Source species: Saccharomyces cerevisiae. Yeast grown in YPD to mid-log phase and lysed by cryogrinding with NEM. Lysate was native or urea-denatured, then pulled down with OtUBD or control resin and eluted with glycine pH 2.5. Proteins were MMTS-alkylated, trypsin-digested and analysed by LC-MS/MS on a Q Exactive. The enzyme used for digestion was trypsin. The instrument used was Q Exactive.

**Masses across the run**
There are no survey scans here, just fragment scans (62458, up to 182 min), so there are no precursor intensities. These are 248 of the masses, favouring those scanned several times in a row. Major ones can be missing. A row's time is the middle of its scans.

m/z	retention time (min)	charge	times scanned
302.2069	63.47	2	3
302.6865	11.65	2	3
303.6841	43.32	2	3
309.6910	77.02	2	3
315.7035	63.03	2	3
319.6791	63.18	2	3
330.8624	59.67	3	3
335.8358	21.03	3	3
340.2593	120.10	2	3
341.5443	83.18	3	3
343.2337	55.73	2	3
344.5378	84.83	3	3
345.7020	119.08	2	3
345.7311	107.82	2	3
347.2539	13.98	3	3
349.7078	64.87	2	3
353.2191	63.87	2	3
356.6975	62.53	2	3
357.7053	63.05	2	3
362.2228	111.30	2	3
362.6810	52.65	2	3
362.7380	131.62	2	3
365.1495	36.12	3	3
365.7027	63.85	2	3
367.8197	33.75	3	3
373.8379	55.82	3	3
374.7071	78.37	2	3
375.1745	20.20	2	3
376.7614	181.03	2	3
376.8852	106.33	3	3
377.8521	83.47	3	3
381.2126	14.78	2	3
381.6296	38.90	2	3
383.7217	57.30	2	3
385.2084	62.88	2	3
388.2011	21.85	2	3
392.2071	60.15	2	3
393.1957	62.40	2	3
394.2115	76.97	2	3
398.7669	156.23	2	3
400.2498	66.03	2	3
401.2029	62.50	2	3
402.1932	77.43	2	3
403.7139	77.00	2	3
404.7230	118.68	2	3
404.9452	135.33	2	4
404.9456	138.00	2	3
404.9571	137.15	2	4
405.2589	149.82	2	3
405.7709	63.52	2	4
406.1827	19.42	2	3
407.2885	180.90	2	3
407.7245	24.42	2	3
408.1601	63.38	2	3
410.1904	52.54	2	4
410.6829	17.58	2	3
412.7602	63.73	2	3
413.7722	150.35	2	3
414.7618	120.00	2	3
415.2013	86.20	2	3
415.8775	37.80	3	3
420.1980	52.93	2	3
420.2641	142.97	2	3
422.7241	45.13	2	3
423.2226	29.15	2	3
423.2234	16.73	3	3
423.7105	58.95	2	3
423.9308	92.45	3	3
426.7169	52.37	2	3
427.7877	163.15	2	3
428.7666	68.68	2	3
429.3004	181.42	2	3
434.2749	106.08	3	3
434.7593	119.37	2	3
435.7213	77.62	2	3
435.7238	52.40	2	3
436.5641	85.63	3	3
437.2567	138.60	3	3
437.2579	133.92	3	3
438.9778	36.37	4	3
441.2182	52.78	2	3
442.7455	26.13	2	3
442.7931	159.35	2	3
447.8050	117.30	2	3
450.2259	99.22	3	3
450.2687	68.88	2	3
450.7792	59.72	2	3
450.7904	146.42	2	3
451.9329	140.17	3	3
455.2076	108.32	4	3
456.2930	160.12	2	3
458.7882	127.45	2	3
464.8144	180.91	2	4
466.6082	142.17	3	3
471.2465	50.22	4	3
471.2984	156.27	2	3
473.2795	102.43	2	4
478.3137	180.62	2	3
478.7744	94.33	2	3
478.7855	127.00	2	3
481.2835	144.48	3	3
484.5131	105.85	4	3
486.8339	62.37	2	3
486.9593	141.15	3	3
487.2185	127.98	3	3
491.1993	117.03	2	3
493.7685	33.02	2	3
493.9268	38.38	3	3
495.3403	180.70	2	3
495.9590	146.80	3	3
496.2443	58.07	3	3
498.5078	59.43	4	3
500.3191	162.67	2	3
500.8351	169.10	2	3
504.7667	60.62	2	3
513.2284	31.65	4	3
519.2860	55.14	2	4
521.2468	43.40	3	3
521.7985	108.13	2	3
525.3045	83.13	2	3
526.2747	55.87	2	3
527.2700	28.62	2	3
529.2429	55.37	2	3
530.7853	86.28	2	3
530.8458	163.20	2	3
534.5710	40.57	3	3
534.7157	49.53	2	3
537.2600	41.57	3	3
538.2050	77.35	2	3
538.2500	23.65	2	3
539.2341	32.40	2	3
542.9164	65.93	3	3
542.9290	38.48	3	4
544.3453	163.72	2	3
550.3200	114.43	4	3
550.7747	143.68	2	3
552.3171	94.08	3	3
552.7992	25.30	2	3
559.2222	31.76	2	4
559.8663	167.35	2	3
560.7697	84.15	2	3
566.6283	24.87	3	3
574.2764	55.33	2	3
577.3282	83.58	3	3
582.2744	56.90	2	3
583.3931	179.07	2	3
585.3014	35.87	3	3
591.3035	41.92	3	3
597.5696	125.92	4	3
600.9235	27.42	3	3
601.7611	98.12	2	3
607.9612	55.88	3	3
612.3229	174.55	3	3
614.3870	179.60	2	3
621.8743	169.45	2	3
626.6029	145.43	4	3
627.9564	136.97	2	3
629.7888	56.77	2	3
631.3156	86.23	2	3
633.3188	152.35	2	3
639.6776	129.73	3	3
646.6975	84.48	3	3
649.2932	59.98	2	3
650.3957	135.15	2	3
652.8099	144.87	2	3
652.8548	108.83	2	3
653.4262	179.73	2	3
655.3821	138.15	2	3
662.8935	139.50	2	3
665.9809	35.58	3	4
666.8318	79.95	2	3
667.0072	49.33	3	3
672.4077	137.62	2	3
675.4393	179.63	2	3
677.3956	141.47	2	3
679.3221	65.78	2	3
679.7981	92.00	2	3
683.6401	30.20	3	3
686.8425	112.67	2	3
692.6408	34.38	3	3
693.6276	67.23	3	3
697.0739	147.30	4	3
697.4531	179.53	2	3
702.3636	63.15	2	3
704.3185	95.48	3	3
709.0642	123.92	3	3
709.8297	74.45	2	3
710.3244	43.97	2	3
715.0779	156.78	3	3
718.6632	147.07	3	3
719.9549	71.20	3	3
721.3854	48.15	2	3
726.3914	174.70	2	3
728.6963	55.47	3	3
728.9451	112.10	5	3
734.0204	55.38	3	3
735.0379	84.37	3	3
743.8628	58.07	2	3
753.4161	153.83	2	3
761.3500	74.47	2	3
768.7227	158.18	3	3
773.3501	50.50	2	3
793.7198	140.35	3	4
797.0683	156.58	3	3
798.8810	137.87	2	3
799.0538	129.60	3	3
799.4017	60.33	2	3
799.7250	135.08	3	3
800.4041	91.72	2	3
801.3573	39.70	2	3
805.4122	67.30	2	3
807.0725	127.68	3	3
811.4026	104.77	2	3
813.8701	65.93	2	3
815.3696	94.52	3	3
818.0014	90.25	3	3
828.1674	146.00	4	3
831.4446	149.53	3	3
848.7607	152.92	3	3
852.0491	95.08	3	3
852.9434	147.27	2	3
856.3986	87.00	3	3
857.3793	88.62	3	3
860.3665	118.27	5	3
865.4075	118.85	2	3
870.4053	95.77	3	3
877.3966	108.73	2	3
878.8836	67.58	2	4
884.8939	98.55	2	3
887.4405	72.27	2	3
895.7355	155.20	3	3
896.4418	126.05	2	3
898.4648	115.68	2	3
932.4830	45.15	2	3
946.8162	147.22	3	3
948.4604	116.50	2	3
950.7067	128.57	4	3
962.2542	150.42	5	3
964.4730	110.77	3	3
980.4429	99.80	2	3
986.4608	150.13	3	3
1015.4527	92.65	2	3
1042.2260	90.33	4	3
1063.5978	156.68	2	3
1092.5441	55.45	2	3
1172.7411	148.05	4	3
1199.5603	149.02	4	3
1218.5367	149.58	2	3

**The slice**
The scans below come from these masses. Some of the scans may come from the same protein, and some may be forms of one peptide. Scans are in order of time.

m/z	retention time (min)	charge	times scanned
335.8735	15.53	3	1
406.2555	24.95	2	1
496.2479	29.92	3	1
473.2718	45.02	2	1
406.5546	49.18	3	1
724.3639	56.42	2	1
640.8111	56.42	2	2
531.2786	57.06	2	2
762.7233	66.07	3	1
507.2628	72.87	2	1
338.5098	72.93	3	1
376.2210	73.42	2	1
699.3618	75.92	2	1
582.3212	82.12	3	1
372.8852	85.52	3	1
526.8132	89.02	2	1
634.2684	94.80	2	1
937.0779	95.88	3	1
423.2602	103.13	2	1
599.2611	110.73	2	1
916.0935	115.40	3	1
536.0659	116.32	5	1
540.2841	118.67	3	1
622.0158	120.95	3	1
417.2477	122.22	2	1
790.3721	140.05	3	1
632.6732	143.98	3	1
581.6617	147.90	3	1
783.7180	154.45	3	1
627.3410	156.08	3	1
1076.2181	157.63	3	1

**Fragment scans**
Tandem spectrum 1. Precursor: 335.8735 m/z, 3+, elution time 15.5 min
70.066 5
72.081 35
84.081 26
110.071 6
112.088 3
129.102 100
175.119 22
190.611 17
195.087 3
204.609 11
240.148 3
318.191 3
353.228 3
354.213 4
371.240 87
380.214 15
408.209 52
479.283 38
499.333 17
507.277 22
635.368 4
Fragment ions: {"immonium P": 70.066, "immonium V": 72.081, "immonium K-NH3": 84.081, "immonium H": 110.071, "immonium R-NH3": 112.088, "y1": 175.119, "int(GH)": 195.087, "b4^2+": 204.609, "b6^2+": 318.191, "y3-H2O": 353.228, "y3-NH3": 354.213, "y3": 371.240, "a4": 380.214, "b4": 408.209, "a5": 479.283, "y4": 499.333, "b5": 507.277, "b6": 635.368}
Peptide: GRGHVKPVR
Match probability: 0.99
Alternatives: -

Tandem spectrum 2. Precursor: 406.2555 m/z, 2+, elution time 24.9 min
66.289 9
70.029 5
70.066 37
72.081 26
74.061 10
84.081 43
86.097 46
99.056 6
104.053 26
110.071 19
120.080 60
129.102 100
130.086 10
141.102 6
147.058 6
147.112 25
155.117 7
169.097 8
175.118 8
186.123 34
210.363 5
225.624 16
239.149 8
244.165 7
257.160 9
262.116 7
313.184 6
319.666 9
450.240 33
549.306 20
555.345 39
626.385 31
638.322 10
Fragment ions: {"immonium P": 70.066, "immonium T": 74.061, "immonium K-NH3": 84.081, "immonium L/I": 86.097, "y1-H2O": 129.102, "y1-NH3": 130.086, "y1": 147.112, "b2-NH3": 169.097, "b2": 186.123, "b3-H2O": 239.149, "b3": 257.160, "y5": 555.345, "y6": 626.385}
Peptide: GKAPPLTK
Match probability: 0.90
Alternatives: -

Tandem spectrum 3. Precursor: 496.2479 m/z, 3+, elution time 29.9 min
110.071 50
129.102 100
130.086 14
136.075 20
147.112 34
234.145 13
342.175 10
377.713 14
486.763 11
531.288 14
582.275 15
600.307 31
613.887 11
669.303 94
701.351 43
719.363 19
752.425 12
Fragment ions: {"y1-H2O": 129.102, "y1-NH3": 130.086, "y1": 147.112, "y2": 234.145, "b5": 531.288, "y6": 582.275, "b6-H2O": 600.307, "y7": 669.303, "b7-H2O": 701.351, "b7": 719.363}
Peptide: RSSISSTVSSSSSSK
Match probability: 0.90
Alternatives: -

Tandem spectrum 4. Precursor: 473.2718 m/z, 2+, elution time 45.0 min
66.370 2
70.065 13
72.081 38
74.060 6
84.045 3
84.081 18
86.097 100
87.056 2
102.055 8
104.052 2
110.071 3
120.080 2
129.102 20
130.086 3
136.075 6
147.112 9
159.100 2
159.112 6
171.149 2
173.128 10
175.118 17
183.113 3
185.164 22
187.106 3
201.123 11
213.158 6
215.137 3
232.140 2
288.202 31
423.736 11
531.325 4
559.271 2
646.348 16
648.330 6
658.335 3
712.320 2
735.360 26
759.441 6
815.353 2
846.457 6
Fragment ions: {"immonium V": 72.081, "immonium K-NH3": 84.081, "immonium L/I": 86.097, "a2": 159.112, "int(SI-CO)": 173.128, "y1": 175.118, "int(SI-H2O)": 183.113, "b2": 187.106, "int(SI)": 201.123, "y2": 288.202, "y7^2+": 423.736, "y4": 531.325, "y5": 646.348, "b6": 658.335, "y6": 759.441, "y7": 846.457}
Peptide: VSIDKDIR
Match probability: 0.99
Alternatives: -

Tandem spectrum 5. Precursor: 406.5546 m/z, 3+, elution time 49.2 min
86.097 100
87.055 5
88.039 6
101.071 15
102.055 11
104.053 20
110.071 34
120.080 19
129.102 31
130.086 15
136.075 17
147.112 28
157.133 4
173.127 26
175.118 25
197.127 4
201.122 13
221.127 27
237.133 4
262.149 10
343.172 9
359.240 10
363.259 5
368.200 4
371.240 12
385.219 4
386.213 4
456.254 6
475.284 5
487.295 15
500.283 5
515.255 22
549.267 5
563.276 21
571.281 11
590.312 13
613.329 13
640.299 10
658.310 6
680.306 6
Fragment ions: {"immonium L/I": 86.097, "immonium N": 87.055, "immonium D": 88.039, "immonium E": 102.055, "y1-H2O": 129.102, "y1-NH3": 130.086, "y1": 147.112, "b4-H2O": 368.200, "b4": 386.213, "y4": 475.284, "b5": 515.255, "y5": 590.312}
Peptide: RGATEIDLNTK
Match probability: 0.99
Alternatives: -

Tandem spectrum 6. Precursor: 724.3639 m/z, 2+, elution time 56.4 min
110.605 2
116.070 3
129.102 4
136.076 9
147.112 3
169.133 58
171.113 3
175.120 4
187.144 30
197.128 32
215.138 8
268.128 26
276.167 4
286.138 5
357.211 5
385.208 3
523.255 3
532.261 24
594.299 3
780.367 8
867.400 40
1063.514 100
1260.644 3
Fragment ions: {"immonium Y": 136.076, "int(PV-CO)": 169.133, "y1": 175.120, "int(PV)": 197.128, "b3-H2O": 268.128, "b3": 286.138, "a4": 357.211, "b4": 385.208, "y9-H2O^2+": 523.255, "y9^2+": 532.261, "y4": 594.299, "y6": 780.367, "y7": 867.400, "y9": 1063.514}
Peptide: STPVPVSGEYQQR
Match probability: 0.99
Alternatives: -

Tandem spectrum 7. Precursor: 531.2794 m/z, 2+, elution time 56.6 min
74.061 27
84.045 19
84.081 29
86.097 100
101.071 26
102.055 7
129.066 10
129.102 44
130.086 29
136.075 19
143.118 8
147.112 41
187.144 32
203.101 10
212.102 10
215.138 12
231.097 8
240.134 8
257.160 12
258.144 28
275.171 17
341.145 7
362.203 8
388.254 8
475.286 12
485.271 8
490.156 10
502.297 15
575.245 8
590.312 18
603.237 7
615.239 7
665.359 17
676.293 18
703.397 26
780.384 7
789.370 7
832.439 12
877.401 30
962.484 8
Relative to scan 5, this peptide measures about 156.10 Da lighter. The peaks in common include scan 5's y1, y4 and y5.
Fragment ions: {"immonium T": 74.061, "immonium E-H2O": 84.045, "immonium K-NH3": 84.081, "immonium L/I": 86.097, "a2": 101.071, "immonium E": 102.055, "b2": 129.066, "y1-H2O": 129.102, "y1-NH3": 130.086, "y1": 147.112, "int(TE-CO)": 203.101, "b3-H2O": 212.102, "int(TE)": 231.097, "b4-H2O": 341.145, "y3": 362.203, "y4": 475.286, "y5": 590.312, "y6": 703.397, "y7": 832.439}
Peptide: GATEIDLNTK
Match probability: 0.99
Alternatives: -

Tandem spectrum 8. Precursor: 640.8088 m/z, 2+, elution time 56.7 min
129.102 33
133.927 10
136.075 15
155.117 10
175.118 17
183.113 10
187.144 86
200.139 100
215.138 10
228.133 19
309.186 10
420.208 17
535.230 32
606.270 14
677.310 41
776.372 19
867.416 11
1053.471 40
Fragment ions: {"y1-H2O": 129.102, "immonium Y": 136.075, "a2": 200.139, "b2": 228.133, "y4": 420.208, "y5": 535.230, "y6": 606.270, "y7": 677.310, "y8": 776.372, "y10": 1053.471}
Peptide: NIYNVAAN(deam)GSEK
Match probability: 0.99
Alternatives: -

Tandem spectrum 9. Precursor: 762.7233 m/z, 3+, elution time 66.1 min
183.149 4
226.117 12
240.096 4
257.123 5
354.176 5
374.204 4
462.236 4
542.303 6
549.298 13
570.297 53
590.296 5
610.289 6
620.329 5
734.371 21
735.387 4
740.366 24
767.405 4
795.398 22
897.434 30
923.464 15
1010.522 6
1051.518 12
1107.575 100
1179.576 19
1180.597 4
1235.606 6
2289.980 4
Fragment ions: {"int(QP)": 226.117, "int(QQ)": 257.123, "int(QPQ)": 354.176, "int(PLY)": 374.204, "b8^2+": 462.236, "a5": 542.303, "y5": 549.298, "b5": 570.297, "b10^2+": 590.296, "int(PQQQQ)": 610.289, "y6": 620.329, "y7": 734.371, "b7": 795.398, "y8": 897.434, "b8": 923.464, "y9": 1010.522, "b9": 1051.518, "y10": 1107.575, "b10": 1179.576}
Peptide: RPTSQPQQQQPLYNASLSSR
Match probability: 0.99
Alternatives: -

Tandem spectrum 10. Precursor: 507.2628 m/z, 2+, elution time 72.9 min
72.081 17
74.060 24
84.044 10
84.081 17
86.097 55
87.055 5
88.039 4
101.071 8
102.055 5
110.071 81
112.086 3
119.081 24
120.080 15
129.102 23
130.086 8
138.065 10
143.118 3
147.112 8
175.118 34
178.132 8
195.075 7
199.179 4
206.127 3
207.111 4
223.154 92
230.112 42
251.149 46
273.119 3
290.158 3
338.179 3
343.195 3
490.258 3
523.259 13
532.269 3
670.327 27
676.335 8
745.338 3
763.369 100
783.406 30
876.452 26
Fragment ions: {"immonium L/I": 86.097, "immonium D": 88.039, "immonium H": 110.071, "immonium R-NH3": 112.086, "y1": 175.118, "a2": 223.154, "b2": 251.149, "y2-NH3": 273.119, "b3": 338.179, "y4": 490.258, "y5": 676.335, "y6": 763.369, "y7": 876.452}
Peptide: HISWSIDR
Match probability: 0.99
Alternatives: -

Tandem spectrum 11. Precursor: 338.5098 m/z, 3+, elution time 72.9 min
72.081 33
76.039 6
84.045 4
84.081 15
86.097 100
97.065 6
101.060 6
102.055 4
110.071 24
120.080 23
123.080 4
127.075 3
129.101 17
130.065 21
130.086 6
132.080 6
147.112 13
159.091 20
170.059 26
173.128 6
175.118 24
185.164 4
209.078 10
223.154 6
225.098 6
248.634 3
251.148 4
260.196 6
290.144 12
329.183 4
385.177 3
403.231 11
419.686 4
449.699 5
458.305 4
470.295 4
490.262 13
Same neutral mass as scan 10, in a different charge state and at about the same time. Recurring here: that scan's b2, y1 and y4.
Fragment ions: {"immonium L/I": 86.097, "immonium H": 110.071, "immonium W": 159.091, "y1": 175.118, "a2": 223.154, "b2": 251.148, "y2": 290.144, "y3": 403.231, "y4": 490.262}
Peptide: HISWSIDR
Match probability: 0.98
Alternatives: -

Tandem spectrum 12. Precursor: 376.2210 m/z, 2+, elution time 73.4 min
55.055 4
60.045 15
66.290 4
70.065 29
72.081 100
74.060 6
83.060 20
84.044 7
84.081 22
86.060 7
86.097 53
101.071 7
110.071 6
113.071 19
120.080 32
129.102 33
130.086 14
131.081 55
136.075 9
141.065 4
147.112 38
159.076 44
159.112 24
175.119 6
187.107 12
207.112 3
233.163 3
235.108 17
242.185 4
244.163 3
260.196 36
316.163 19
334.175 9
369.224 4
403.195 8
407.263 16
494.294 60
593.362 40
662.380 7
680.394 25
Fragment ions: {"immonium S": 60.045, "immonium V": 72.081, "immonium K-NH3": 84.081, "immonium L/I": 86.097, "immonium F": 120.080, "y1-H2O": 129.102, "y1-NH3": 130.086, "a2": 131.081, "b2-H2O": 141.065, "y1": 147.112, "b2": 159.076, "int(SV-CO)": 159.112, "int(SV)": 187.107, "int(SF-CO)": 207.112, "int(SF)": 235.108, "y2-H2O": 242.185, "y2": 260.196, "int(VSF-H2O)": 316.163, "int(VSF)": 334.175, "y3": 407.263, "y4": 494.294, "y5": 593.362, "y6-H2O": 662.380, "y6": 680.394}
Peptide: ASVSFLK
Match probability: 0.99
Alternatives: -

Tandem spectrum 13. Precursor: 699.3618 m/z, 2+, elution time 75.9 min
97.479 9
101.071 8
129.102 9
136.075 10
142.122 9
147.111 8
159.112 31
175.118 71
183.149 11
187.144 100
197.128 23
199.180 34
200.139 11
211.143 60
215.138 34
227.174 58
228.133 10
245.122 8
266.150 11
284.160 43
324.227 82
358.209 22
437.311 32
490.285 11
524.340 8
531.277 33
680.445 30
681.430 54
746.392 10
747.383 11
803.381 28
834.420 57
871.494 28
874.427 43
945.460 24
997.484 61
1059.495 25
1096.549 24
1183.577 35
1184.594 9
Fragment ions: {"immonium Q": 101.071, "y1-H2O": 129.102, "immonium Y": 136.075, "y1": 147.111, "a2": 187.144, "b2-H2O": 197.128, "b2": 215.138, "b3-H2O": 284.160, "y4": 490.285, "y6": 747.383, "y7": 834.420, "y8": 997.484, "y9": 1096.549, "y10": 1183.577}
Peptide: LTSVYSQELTEK
Match probability: 0.99
Alternatives: -

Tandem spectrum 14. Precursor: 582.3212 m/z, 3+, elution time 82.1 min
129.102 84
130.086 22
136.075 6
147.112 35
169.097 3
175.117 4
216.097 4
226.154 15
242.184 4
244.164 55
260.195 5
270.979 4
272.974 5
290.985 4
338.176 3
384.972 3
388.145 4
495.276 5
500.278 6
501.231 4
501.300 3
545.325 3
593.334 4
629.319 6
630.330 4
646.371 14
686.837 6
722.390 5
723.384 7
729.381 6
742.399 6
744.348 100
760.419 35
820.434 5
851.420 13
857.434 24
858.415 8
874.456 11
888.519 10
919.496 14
Fragment ions: {"y1-H2O": 129.102, "y1-NH3": 130.086, "y1": 147.112, "int(NT)": 216.097, "y2-H2O": 242.184, "y2": 260.195, "int(NTGD)": 388.145, "b4": 500.278, "y9^2+": 501.300, "y5": 545.325, "b5": 629.319, "y6": 646.371, "b12^2+": 686.837, "y13-H2O^2+": 729.381, "y7-H2O": 742.399, "b6": 744.348, "y7": 760.419, "b7": 857.434, "y8": 888.519}
Peptide: RLETEDIKNTGDLLK
Match probability: 0.99
Alternatives: -

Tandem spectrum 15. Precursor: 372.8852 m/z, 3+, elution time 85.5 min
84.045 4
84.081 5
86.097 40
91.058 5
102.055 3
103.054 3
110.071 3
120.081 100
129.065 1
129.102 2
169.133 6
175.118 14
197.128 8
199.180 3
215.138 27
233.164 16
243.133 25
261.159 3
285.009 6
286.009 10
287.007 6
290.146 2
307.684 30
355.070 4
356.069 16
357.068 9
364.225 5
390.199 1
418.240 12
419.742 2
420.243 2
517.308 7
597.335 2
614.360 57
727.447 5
Fragment ions: {"immonium E-H2O": 84.045, "immonium K-NH3": 84.081, "immonium L/I": 86.097, "immonium E": 102.055, "immonium F": 120.081, "int(PV-CO)": 169.133, "y1": 175.118, "int(PV)": 197.128, "int(LE-CO)": 215.138, "a2": 233.164, "int(LE)": 243.133, "b2": 261.159, "y2": 290.146, "y5^2+": 307.684, "y6^2+": 364.225, "b3": 390.199, "y3": 418.240, "y7-H2O^2+": 419.742, "y4": 517.308, "y5-NH3": 597.335, "y5": 614.360, "y6": 727.447}
Peptide: FLEIPVKDR
Match probability: 0.99
Alternatives: -

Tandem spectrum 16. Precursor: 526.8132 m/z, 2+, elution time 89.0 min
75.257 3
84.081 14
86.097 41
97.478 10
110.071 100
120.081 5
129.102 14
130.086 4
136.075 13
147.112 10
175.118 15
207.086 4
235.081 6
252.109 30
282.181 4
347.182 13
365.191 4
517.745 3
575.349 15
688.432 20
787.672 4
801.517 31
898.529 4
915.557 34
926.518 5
Fragment ions: {"immonium L/I": 86.097, "immonium H": 110.071, "y1": 175.118, "b2-NH3": 235.081, "b2": 252.109, "b3-H2O": 347.182, "b3": 365.191, "y5": 575.349, "y6": 688.432, "y7": 801.517, "y8-NH3": 898.529, "y8": 915.557}
Peptide: HNIISVLTR
Match probability: 0.99
Alternatives: -

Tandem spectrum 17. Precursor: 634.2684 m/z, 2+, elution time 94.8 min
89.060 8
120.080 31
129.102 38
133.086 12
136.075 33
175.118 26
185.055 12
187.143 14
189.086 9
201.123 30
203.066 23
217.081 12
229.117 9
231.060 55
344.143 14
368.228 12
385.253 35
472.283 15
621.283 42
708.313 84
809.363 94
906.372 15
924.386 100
Fragment ions: {"y1": 175.118, "int(TS)": 189.086, "int(DL-CO)": 201.123, "a2": 203.066, "int(DT)": 217.081, "int(DL)": 229.117, "b2": 231.060, "b3": 344.143, "y3-NH3": 368.228, "y3": 385.253, "y4": 472.283, "y5": 621.283, "y6": 708.313, "y7": 809.363, "y8-H2O": 906.372, "y8": 924.386}
Peptide: DDLDTSC(mmts)SPIR
Match probability: 0.99
Alternatives: -

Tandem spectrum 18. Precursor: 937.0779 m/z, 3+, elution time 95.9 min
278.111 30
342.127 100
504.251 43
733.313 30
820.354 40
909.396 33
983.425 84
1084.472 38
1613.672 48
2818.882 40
Fragment ions: {"b2": 278.111, "int(PED)": 342.127, "y4": 504.251, "y6": 733.313, "y7": 820.354, "b8": 909.396, "y8": 983.425, "y9": 1084.472, "y14": 1613.672}
Peptide: YNPVSSNFSTVPEDSTTYSNDTNNR
Match probability: 0.90
Alternatives: -

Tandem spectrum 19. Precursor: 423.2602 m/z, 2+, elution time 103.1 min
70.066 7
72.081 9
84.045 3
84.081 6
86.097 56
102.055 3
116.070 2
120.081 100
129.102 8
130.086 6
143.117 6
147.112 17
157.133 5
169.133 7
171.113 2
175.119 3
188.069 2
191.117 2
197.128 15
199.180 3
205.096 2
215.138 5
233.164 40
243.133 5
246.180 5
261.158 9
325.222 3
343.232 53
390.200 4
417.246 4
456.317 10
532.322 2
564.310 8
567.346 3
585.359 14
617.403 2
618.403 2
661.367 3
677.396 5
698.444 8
Relative to scan 15, the neutral mass is about 271.13 Da lighter. Recurring here: that scan's b2 and b3. Shifted by that mass: scan 15's y3 to 147.112 (y1 here), y4 to 246.180 (y2 here), y5 to 343.232 (y3 here), y6 to 456.317 (y4 here).
Fragment ions: {"immonium P": 70.066, "immonium V": 72.081, "immonium E-H2O": 84.045, "immonium K-NH3": 84.081, "immonium L/I": 86.097, "immonium E": 102.055, "immonium F": 120.081, "y1-H2O": 129.102, "y1-NH3": 130.086, "y1": 147.112, "int(PV-CO)": 169.133, "int(PV)": 197.128, "int(LE-CO)": 215.138, "a2": 233.164, "int(LE)": 243.133, "y2": 246.180, "b2": 261.158, "y3-H2O": 325.222, "y3": 343.232, "b3": 390.200, "y4": 456.317, "y5-H2O": 567.346, "y5": 585.359, "y6": 698.444}
Peptide: FLEIPVK
Match probability: 0.99
Alternatives: -

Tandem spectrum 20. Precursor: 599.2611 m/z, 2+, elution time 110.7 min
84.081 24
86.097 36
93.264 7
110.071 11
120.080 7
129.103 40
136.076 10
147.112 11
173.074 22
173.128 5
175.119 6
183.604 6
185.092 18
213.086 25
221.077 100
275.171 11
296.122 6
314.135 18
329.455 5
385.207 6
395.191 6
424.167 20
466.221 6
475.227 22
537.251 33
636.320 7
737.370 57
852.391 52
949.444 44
Fragment ions: {"immonium K-NH3": 84.081, "immonium L/I": 86.097, "y1-H2O": 129.103, "y1": 147.112, "int(PD-CO)": 185.092, "int(PD)": 213.086, "a2": 221.077, "y3": 275.171, "int(PDT-H2O)": 296.122, "int(PDT)": 314.135, "y4": 424.167, "y9-H2O^2+": 466.221, "y9^2+": 475.227, "y5": 537.251, "y6": 636.320, "y7": 737.370, "y8": 852.391, "y9": 949.444}
Peptide: C(mmts)VPDTVLC(mmts)GAK
Match probability: 0.99
Alternatives: -

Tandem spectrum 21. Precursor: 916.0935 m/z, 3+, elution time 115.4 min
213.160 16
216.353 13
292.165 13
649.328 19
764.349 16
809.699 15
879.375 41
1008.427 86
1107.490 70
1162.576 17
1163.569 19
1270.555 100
Fragment ions: {"b2": 213.160, "int(YK)": 292.165, "y5": 649.328, "y6": 764.349, "y7": 879.375, "y8": 1008.427, "y9": 1107.490, "b11": 1162.576, "y10": 1270.555}
Peptide: VLYKPTSSN(deam)GNWQYVEDDETFPR
Match probability: 0.70
Alternatives: VLYKPTSSNGN(deam)WQYVEDDETFPR (confidence 0.20)

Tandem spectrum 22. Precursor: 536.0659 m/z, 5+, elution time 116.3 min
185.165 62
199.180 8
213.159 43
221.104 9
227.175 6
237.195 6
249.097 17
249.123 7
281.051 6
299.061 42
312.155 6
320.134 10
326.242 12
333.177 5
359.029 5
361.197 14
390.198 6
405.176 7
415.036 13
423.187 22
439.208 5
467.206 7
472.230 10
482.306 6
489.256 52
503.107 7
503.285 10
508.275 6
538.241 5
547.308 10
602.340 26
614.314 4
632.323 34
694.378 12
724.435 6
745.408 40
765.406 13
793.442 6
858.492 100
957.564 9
Fragment ions: {"a2": 221.104, "b2": 249.097, "b3": 320.134, "y2": 361.197, "y6-NH3^2+": 439.208, "b4": 467.206, "y3-NH3": 472.230, "y3": 489.256, "b5": 538.241, "y4": 602.340, "y5": 765.406}
Peptide: (pyro)-QHAFAHIESHLDKTPSEYIQWR
Match probability: 0.90
Alternatives: -

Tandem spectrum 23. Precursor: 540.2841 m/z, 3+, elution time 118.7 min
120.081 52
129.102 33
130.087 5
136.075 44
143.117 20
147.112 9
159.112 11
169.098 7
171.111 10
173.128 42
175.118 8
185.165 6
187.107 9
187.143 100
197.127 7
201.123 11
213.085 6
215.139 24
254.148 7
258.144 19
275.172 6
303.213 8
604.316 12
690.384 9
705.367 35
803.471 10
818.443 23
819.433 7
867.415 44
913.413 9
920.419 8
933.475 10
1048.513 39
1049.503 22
Fragment ions: {"y1-H2O": 129.102, "y1-NH3": 130.087, "y1": 147.112, "a2": 159.112, "b2-H2O": 169.098, "b2": 187.107, "int(SLG)": 258.144, "y2": 303.213, "y4": 604.316, "y5": 705.367, "y6": 818.443, "y7": 933.475, "y8": 1048.513}
Peptide: VSLGTIDDITWDRK
Match probability: 0.99
Alternatives: -

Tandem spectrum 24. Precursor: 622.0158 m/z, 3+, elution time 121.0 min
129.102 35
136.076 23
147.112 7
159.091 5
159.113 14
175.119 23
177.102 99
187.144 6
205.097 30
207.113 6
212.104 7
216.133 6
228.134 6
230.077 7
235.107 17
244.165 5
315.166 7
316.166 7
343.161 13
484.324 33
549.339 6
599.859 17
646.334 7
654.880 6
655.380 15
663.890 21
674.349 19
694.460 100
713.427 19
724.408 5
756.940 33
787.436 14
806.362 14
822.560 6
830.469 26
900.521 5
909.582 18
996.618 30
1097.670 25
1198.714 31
Fragment ions: {"y1": 175.119, "a2": 177.102, "b2": 205.097, "int(FS-CO)": 207.113, "int(SK)": 216.133, "int(VQ)": 228.134, "int(FS)": 235.107, "int(SVQ)": 315.166, "y4": 484.324, "y10^2+": 549.339, "y11^2+": 599.859, "y12-H2O^2+": 654.880, "y12-NH3^2+": 655.380, "y12^2+": 663.890, "y6": 694.460, "y13^2+": 713.427, "y14^2+": 756.940, "y7": 822.560, "y15^2+": 830.469, "y8": 909.582, "y9": 996.618, "y10": 1097.670, "y11": 1198.714}
Peptide: GFFSVQTTSSKPLPIVR
Match probability: 0.99
Alternatives: -

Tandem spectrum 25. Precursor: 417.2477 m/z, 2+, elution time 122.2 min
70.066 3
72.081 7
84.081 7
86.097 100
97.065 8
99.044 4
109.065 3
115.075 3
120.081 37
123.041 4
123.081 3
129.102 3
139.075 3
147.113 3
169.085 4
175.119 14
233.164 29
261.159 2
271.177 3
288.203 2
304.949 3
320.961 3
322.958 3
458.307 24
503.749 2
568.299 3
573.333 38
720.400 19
Fragment ions: {"immonium L/I": 86.097, "immonium F": 120.081, "y1": 175.119, "a2": 233.164, "b2": 261.159, "y2-NH3": 271.177, "y2": 288.203, "y4": 458.307, "y5": 573.333, "y6": 720.400}
Peptide: LFDGLLR
Match probability: 0.98
Alternatives: -

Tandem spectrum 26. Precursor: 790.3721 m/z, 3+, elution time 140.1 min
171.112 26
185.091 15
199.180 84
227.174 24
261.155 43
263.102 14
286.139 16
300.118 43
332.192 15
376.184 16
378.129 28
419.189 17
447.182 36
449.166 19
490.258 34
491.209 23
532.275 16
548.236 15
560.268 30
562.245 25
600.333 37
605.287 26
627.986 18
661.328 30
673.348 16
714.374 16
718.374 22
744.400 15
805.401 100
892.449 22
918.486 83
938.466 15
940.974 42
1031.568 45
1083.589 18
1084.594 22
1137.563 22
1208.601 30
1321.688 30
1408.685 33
Fragment ions: no assignments
Peptide: no peptide assigned

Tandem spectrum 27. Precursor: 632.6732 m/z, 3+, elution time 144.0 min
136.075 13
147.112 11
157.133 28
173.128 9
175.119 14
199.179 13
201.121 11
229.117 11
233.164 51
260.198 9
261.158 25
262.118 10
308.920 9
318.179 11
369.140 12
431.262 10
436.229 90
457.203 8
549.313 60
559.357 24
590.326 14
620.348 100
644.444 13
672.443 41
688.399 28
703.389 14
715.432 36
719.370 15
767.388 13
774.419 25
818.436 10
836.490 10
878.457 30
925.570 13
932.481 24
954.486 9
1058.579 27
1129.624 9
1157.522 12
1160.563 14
Fragment ions: {"y1": 175.119, "int(FL-CO)": 233.164, "int(FL)": 261.158, "int(FN)": 262.118, "int(LGF)": 318.179, "int(LLGF)": 431.262, "y3": 436.229, "y4": 549.313, "b5": 559.357, "y5": 620.348, "a6": 644.444, "b6": 672.443, "y6-CH4SO": 703.389, "y6": 767.388, "y7-CH4SO": 774.419, "b10": 1058.579, "b11": 1129.624, "y11-CH4SO": 1160.563}
Peptide: KLLGFLPSSDAM(ox)AIFNR
Match probability: 0.99
Alternatives: -

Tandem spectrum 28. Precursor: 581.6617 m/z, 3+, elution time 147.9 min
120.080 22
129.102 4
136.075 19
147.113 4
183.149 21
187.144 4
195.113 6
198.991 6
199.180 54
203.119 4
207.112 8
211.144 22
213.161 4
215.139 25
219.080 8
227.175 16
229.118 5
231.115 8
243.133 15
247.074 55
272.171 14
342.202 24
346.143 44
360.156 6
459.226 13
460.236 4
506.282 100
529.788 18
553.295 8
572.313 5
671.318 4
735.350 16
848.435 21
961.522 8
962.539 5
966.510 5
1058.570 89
Fragment ions: {"int(IP-CO)": 183.149, "a2": 199.180, "int(MV-CO)": 203.119, "int(IP)": 211.144, "int(VI)": 213.161, "int(DM-CO)": 219.080, "b2": 227.175, "int(LD)": 229.118, "int(MV)": 231.115, "int(DM)": 247.074, "y2": 272.171, "b3": 342.202, "int(DMV)": 346.143, "int(LDM)": 360.156, "int(LDMV)": 459.226, "y4": 506.282, "y9^2+": 529.788, "int(PLIND)": 553.295, "b5": 572.313, "y6": 735.350, "y7": 848.435, "y8": 961.522, "y9": 1058.570}
Peptide: ILDMVIPLINDPHPR
Match probability: 0.99
Alternatives: -

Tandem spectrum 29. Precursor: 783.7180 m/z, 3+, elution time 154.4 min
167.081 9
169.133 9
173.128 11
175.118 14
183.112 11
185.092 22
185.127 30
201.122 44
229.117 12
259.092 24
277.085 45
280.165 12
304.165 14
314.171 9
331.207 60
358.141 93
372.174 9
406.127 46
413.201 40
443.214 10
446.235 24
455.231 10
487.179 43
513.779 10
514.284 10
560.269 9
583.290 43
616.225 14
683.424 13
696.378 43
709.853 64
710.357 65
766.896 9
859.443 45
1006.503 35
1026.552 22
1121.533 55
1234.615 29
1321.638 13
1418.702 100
Fragment ions: {"int(PS-H2O)": 167.081, "y1": 175.118, "int(PS)": 185.092, "int(IA)": 185.127, "a2": 201.122, "b2": 229.117, "int(EE)": 259.092, "int(M(ox)E)": 277.085, "int(EIA)": 314.171, "y3": 331.207, "b3-H2O": 358.141, "int(EEI)": 372.174, "int(M(ox)EE)": 406.127, "int(PSLD)": 413.201, "int(EEIA)": 443.214, "y4": 446.235, "b4-H2O": 487.179, "int(PSLDF)": 560.269, "y5": 583.290, "b5-H2O": 616.225, "y6": 696.378, "y12^2+": 709.853, "y12^2+ 13C": 710.357, "y7": 859.443, "y8": 1006.503, "y9": 1121.533, "y10": 1234.615, "y11": 1321.638, "y12": 1418.702}
Peptide: EVM(ox)EEIALPSLDFYLHDGVR
Match probability: 0.99
Alternatives: -

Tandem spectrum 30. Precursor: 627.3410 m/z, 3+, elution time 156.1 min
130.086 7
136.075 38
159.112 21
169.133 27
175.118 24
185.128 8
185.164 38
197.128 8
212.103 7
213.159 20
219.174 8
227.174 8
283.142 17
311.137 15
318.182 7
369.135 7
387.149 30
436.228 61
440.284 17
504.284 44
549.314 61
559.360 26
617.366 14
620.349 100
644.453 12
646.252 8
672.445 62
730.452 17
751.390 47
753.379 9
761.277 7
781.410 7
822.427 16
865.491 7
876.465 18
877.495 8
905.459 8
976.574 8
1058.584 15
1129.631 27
Relative to scan 27, this peptide measures about 16.00 Da lighter. The peaks in common include scan 27's b5, b6, b10, b11, y1, y3, y4 and y5. Moved by the same mass: that scan's y6 to 751.390.
Fragment ions: {"b3-H2O^2+": 169.133, "y1": 175.118, "int(AI)": 185.128, "int(LL)": 227.174, "int(LGF)": 318.182, "int(PSSD)": 387.149, "y3": 436.228, "y4": 549.314, "b5": 559.360, "y5": 620.349, "b6": 672.445, "y6": 751.390, "y7": 822.427, "y16^2+": 876.465, "b10": 1058.584, "b11": 1129.631}
Peptide: KLLGFLPSSDAMAIFNR
Match probability: 0.99
Alternatives: -

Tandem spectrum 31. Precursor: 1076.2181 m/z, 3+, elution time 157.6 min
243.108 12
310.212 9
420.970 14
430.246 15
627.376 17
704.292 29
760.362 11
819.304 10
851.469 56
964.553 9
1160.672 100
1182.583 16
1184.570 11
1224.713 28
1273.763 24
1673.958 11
Fragment ions: {"b2": 243.108, "int(VIP)": 310.212, "b6": 760.362, "y8": 851.469, "y9": 964.553, "y11": 1160.672, "y12": 1273.763}
Peptide: NQQEFILDPQYEADYVIPVLPGSHLNVK
Match probability: 0.60
Alternatives: -

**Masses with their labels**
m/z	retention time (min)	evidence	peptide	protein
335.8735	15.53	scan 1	GRGHVKPVR	RPS26A (or a close relative)
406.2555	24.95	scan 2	GKAPPLTK	CDC50
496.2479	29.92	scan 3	RSSISSTVSSSSSSK	ALK1
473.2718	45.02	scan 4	VSIDKDIR	POL2
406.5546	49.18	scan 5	RGATEIDLNTK	ADP1
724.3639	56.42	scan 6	STPVPVSGEYQQR	KIN2
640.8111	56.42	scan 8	NIYNVAAN(deam)GSEK	POL2
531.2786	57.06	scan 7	GATEIDLNTK	ADP1
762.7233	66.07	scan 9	RPTSQPQQQQPLYNASLSSR	ALK1
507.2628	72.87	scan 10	HISWSIDR	CDC50
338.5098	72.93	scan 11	HISWSIDR	CDC50
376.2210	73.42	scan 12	ASVSFLK	THI7
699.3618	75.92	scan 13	LTSVYSQELTEK	KIN2
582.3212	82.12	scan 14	RLETEDIKNTGDLLK	ALK1
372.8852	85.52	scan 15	FLEIPVKDR	THI7
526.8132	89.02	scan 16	HNIISVLTR	KIN2
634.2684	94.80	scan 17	DDLDTSC(mmts)SPIR	CDC50
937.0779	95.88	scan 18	YNPVSSNFSTVPEDSTTYSNDTNNR	KIN2
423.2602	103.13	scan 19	FLEIPVK	THI7 (or a close relative)
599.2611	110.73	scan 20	C(mmts)VPDTVLC(mmts)GAK	ADP1
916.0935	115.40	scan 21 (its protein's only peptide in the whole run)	VLYKPTSSN(deam)GNWQYVEDDETFPR (uncertain)	GID7 (rests on one peptide)
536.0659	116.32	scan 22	(pyro)-QHAFAHIESHLDKTPSEYIQWR	YEF3 (or a close relative)
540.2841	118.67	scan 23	VSLGTIDDITWDRK	ALK1
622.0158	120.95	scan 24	GFFSVQTTSSKPLPIVR	KIN2 (or a close relative)
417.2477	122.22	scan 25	LFDGLLR	POL2
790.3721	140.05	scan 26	unknown	-
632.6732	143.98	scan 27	KLLGFLPSSDAM(ox)AIFNR	PSE1
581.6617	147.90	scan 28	ILDMVIPLINDPHPR	PSE1
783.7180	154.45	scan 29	EVM(ox)EEIALPSLDFYLHDGVR	PSE1
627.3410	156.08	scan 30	KLLGFLPSSDAMAIFNR	PSE1
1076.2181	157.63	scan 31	NQQEFILDPQYEADYVIPVLPGSHLNVK (uncertain)	POL2, if the peptide is right

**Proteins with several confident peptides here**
- Scans 2, 10, 11 and 17: 3 peptides of Phospholipid-transporting ATPase accessory subunit CDC50 (CDC50, P25656). These scans cover residues 8-15, 170-180 and 221-228 of its 391 residues.
- Scans 3, 9, 14 and 23: 4 peptides of Serine/threonine-protein kinase Haspin homolog ALK1 (ALK1, P43633). These scans cover residues 236-270, 512-525 and 743-757 of its 760 residues.
- Scans 4, 8 and 25: 3 peptides of DNA polymerase epsilon catalytic subunit A (POL2, P21951). These scans cover residues 221-232, 253-260 and 1827-1833 of its 2222 residues. Scan 31 may belong here too.
- Scans 5, 7 and 20: 3 peptides of Probable ATP-dependent permease (ADP1, P25371). These scans cover residues 234-244 and 717-727 of its 1049 residues.
- Scans 6, 13, 16, 18 and 24: 5 peptides of Serine/threonine-protein kinase KIN2 (KIN2, P13186). These scans cover residues 628-640, 858-894 and 921-946 of its 1147 residues. 1 of the peptides could also come from a close relative.
- Scans 12, 15 and 19: 3 peptides of Thiamine transporter (THI7, Q05998). These scans cover residues 13-28 of its 598 residues. 1 of the peptides could also come from a close relative.
- Scans 27, 28, 29 and 30: 3 peptides of Importin subunit beta-3 (PSE1, P32337). These scans cover residues 409-423, 699-718 and 1059-1075 of its 1089 residues.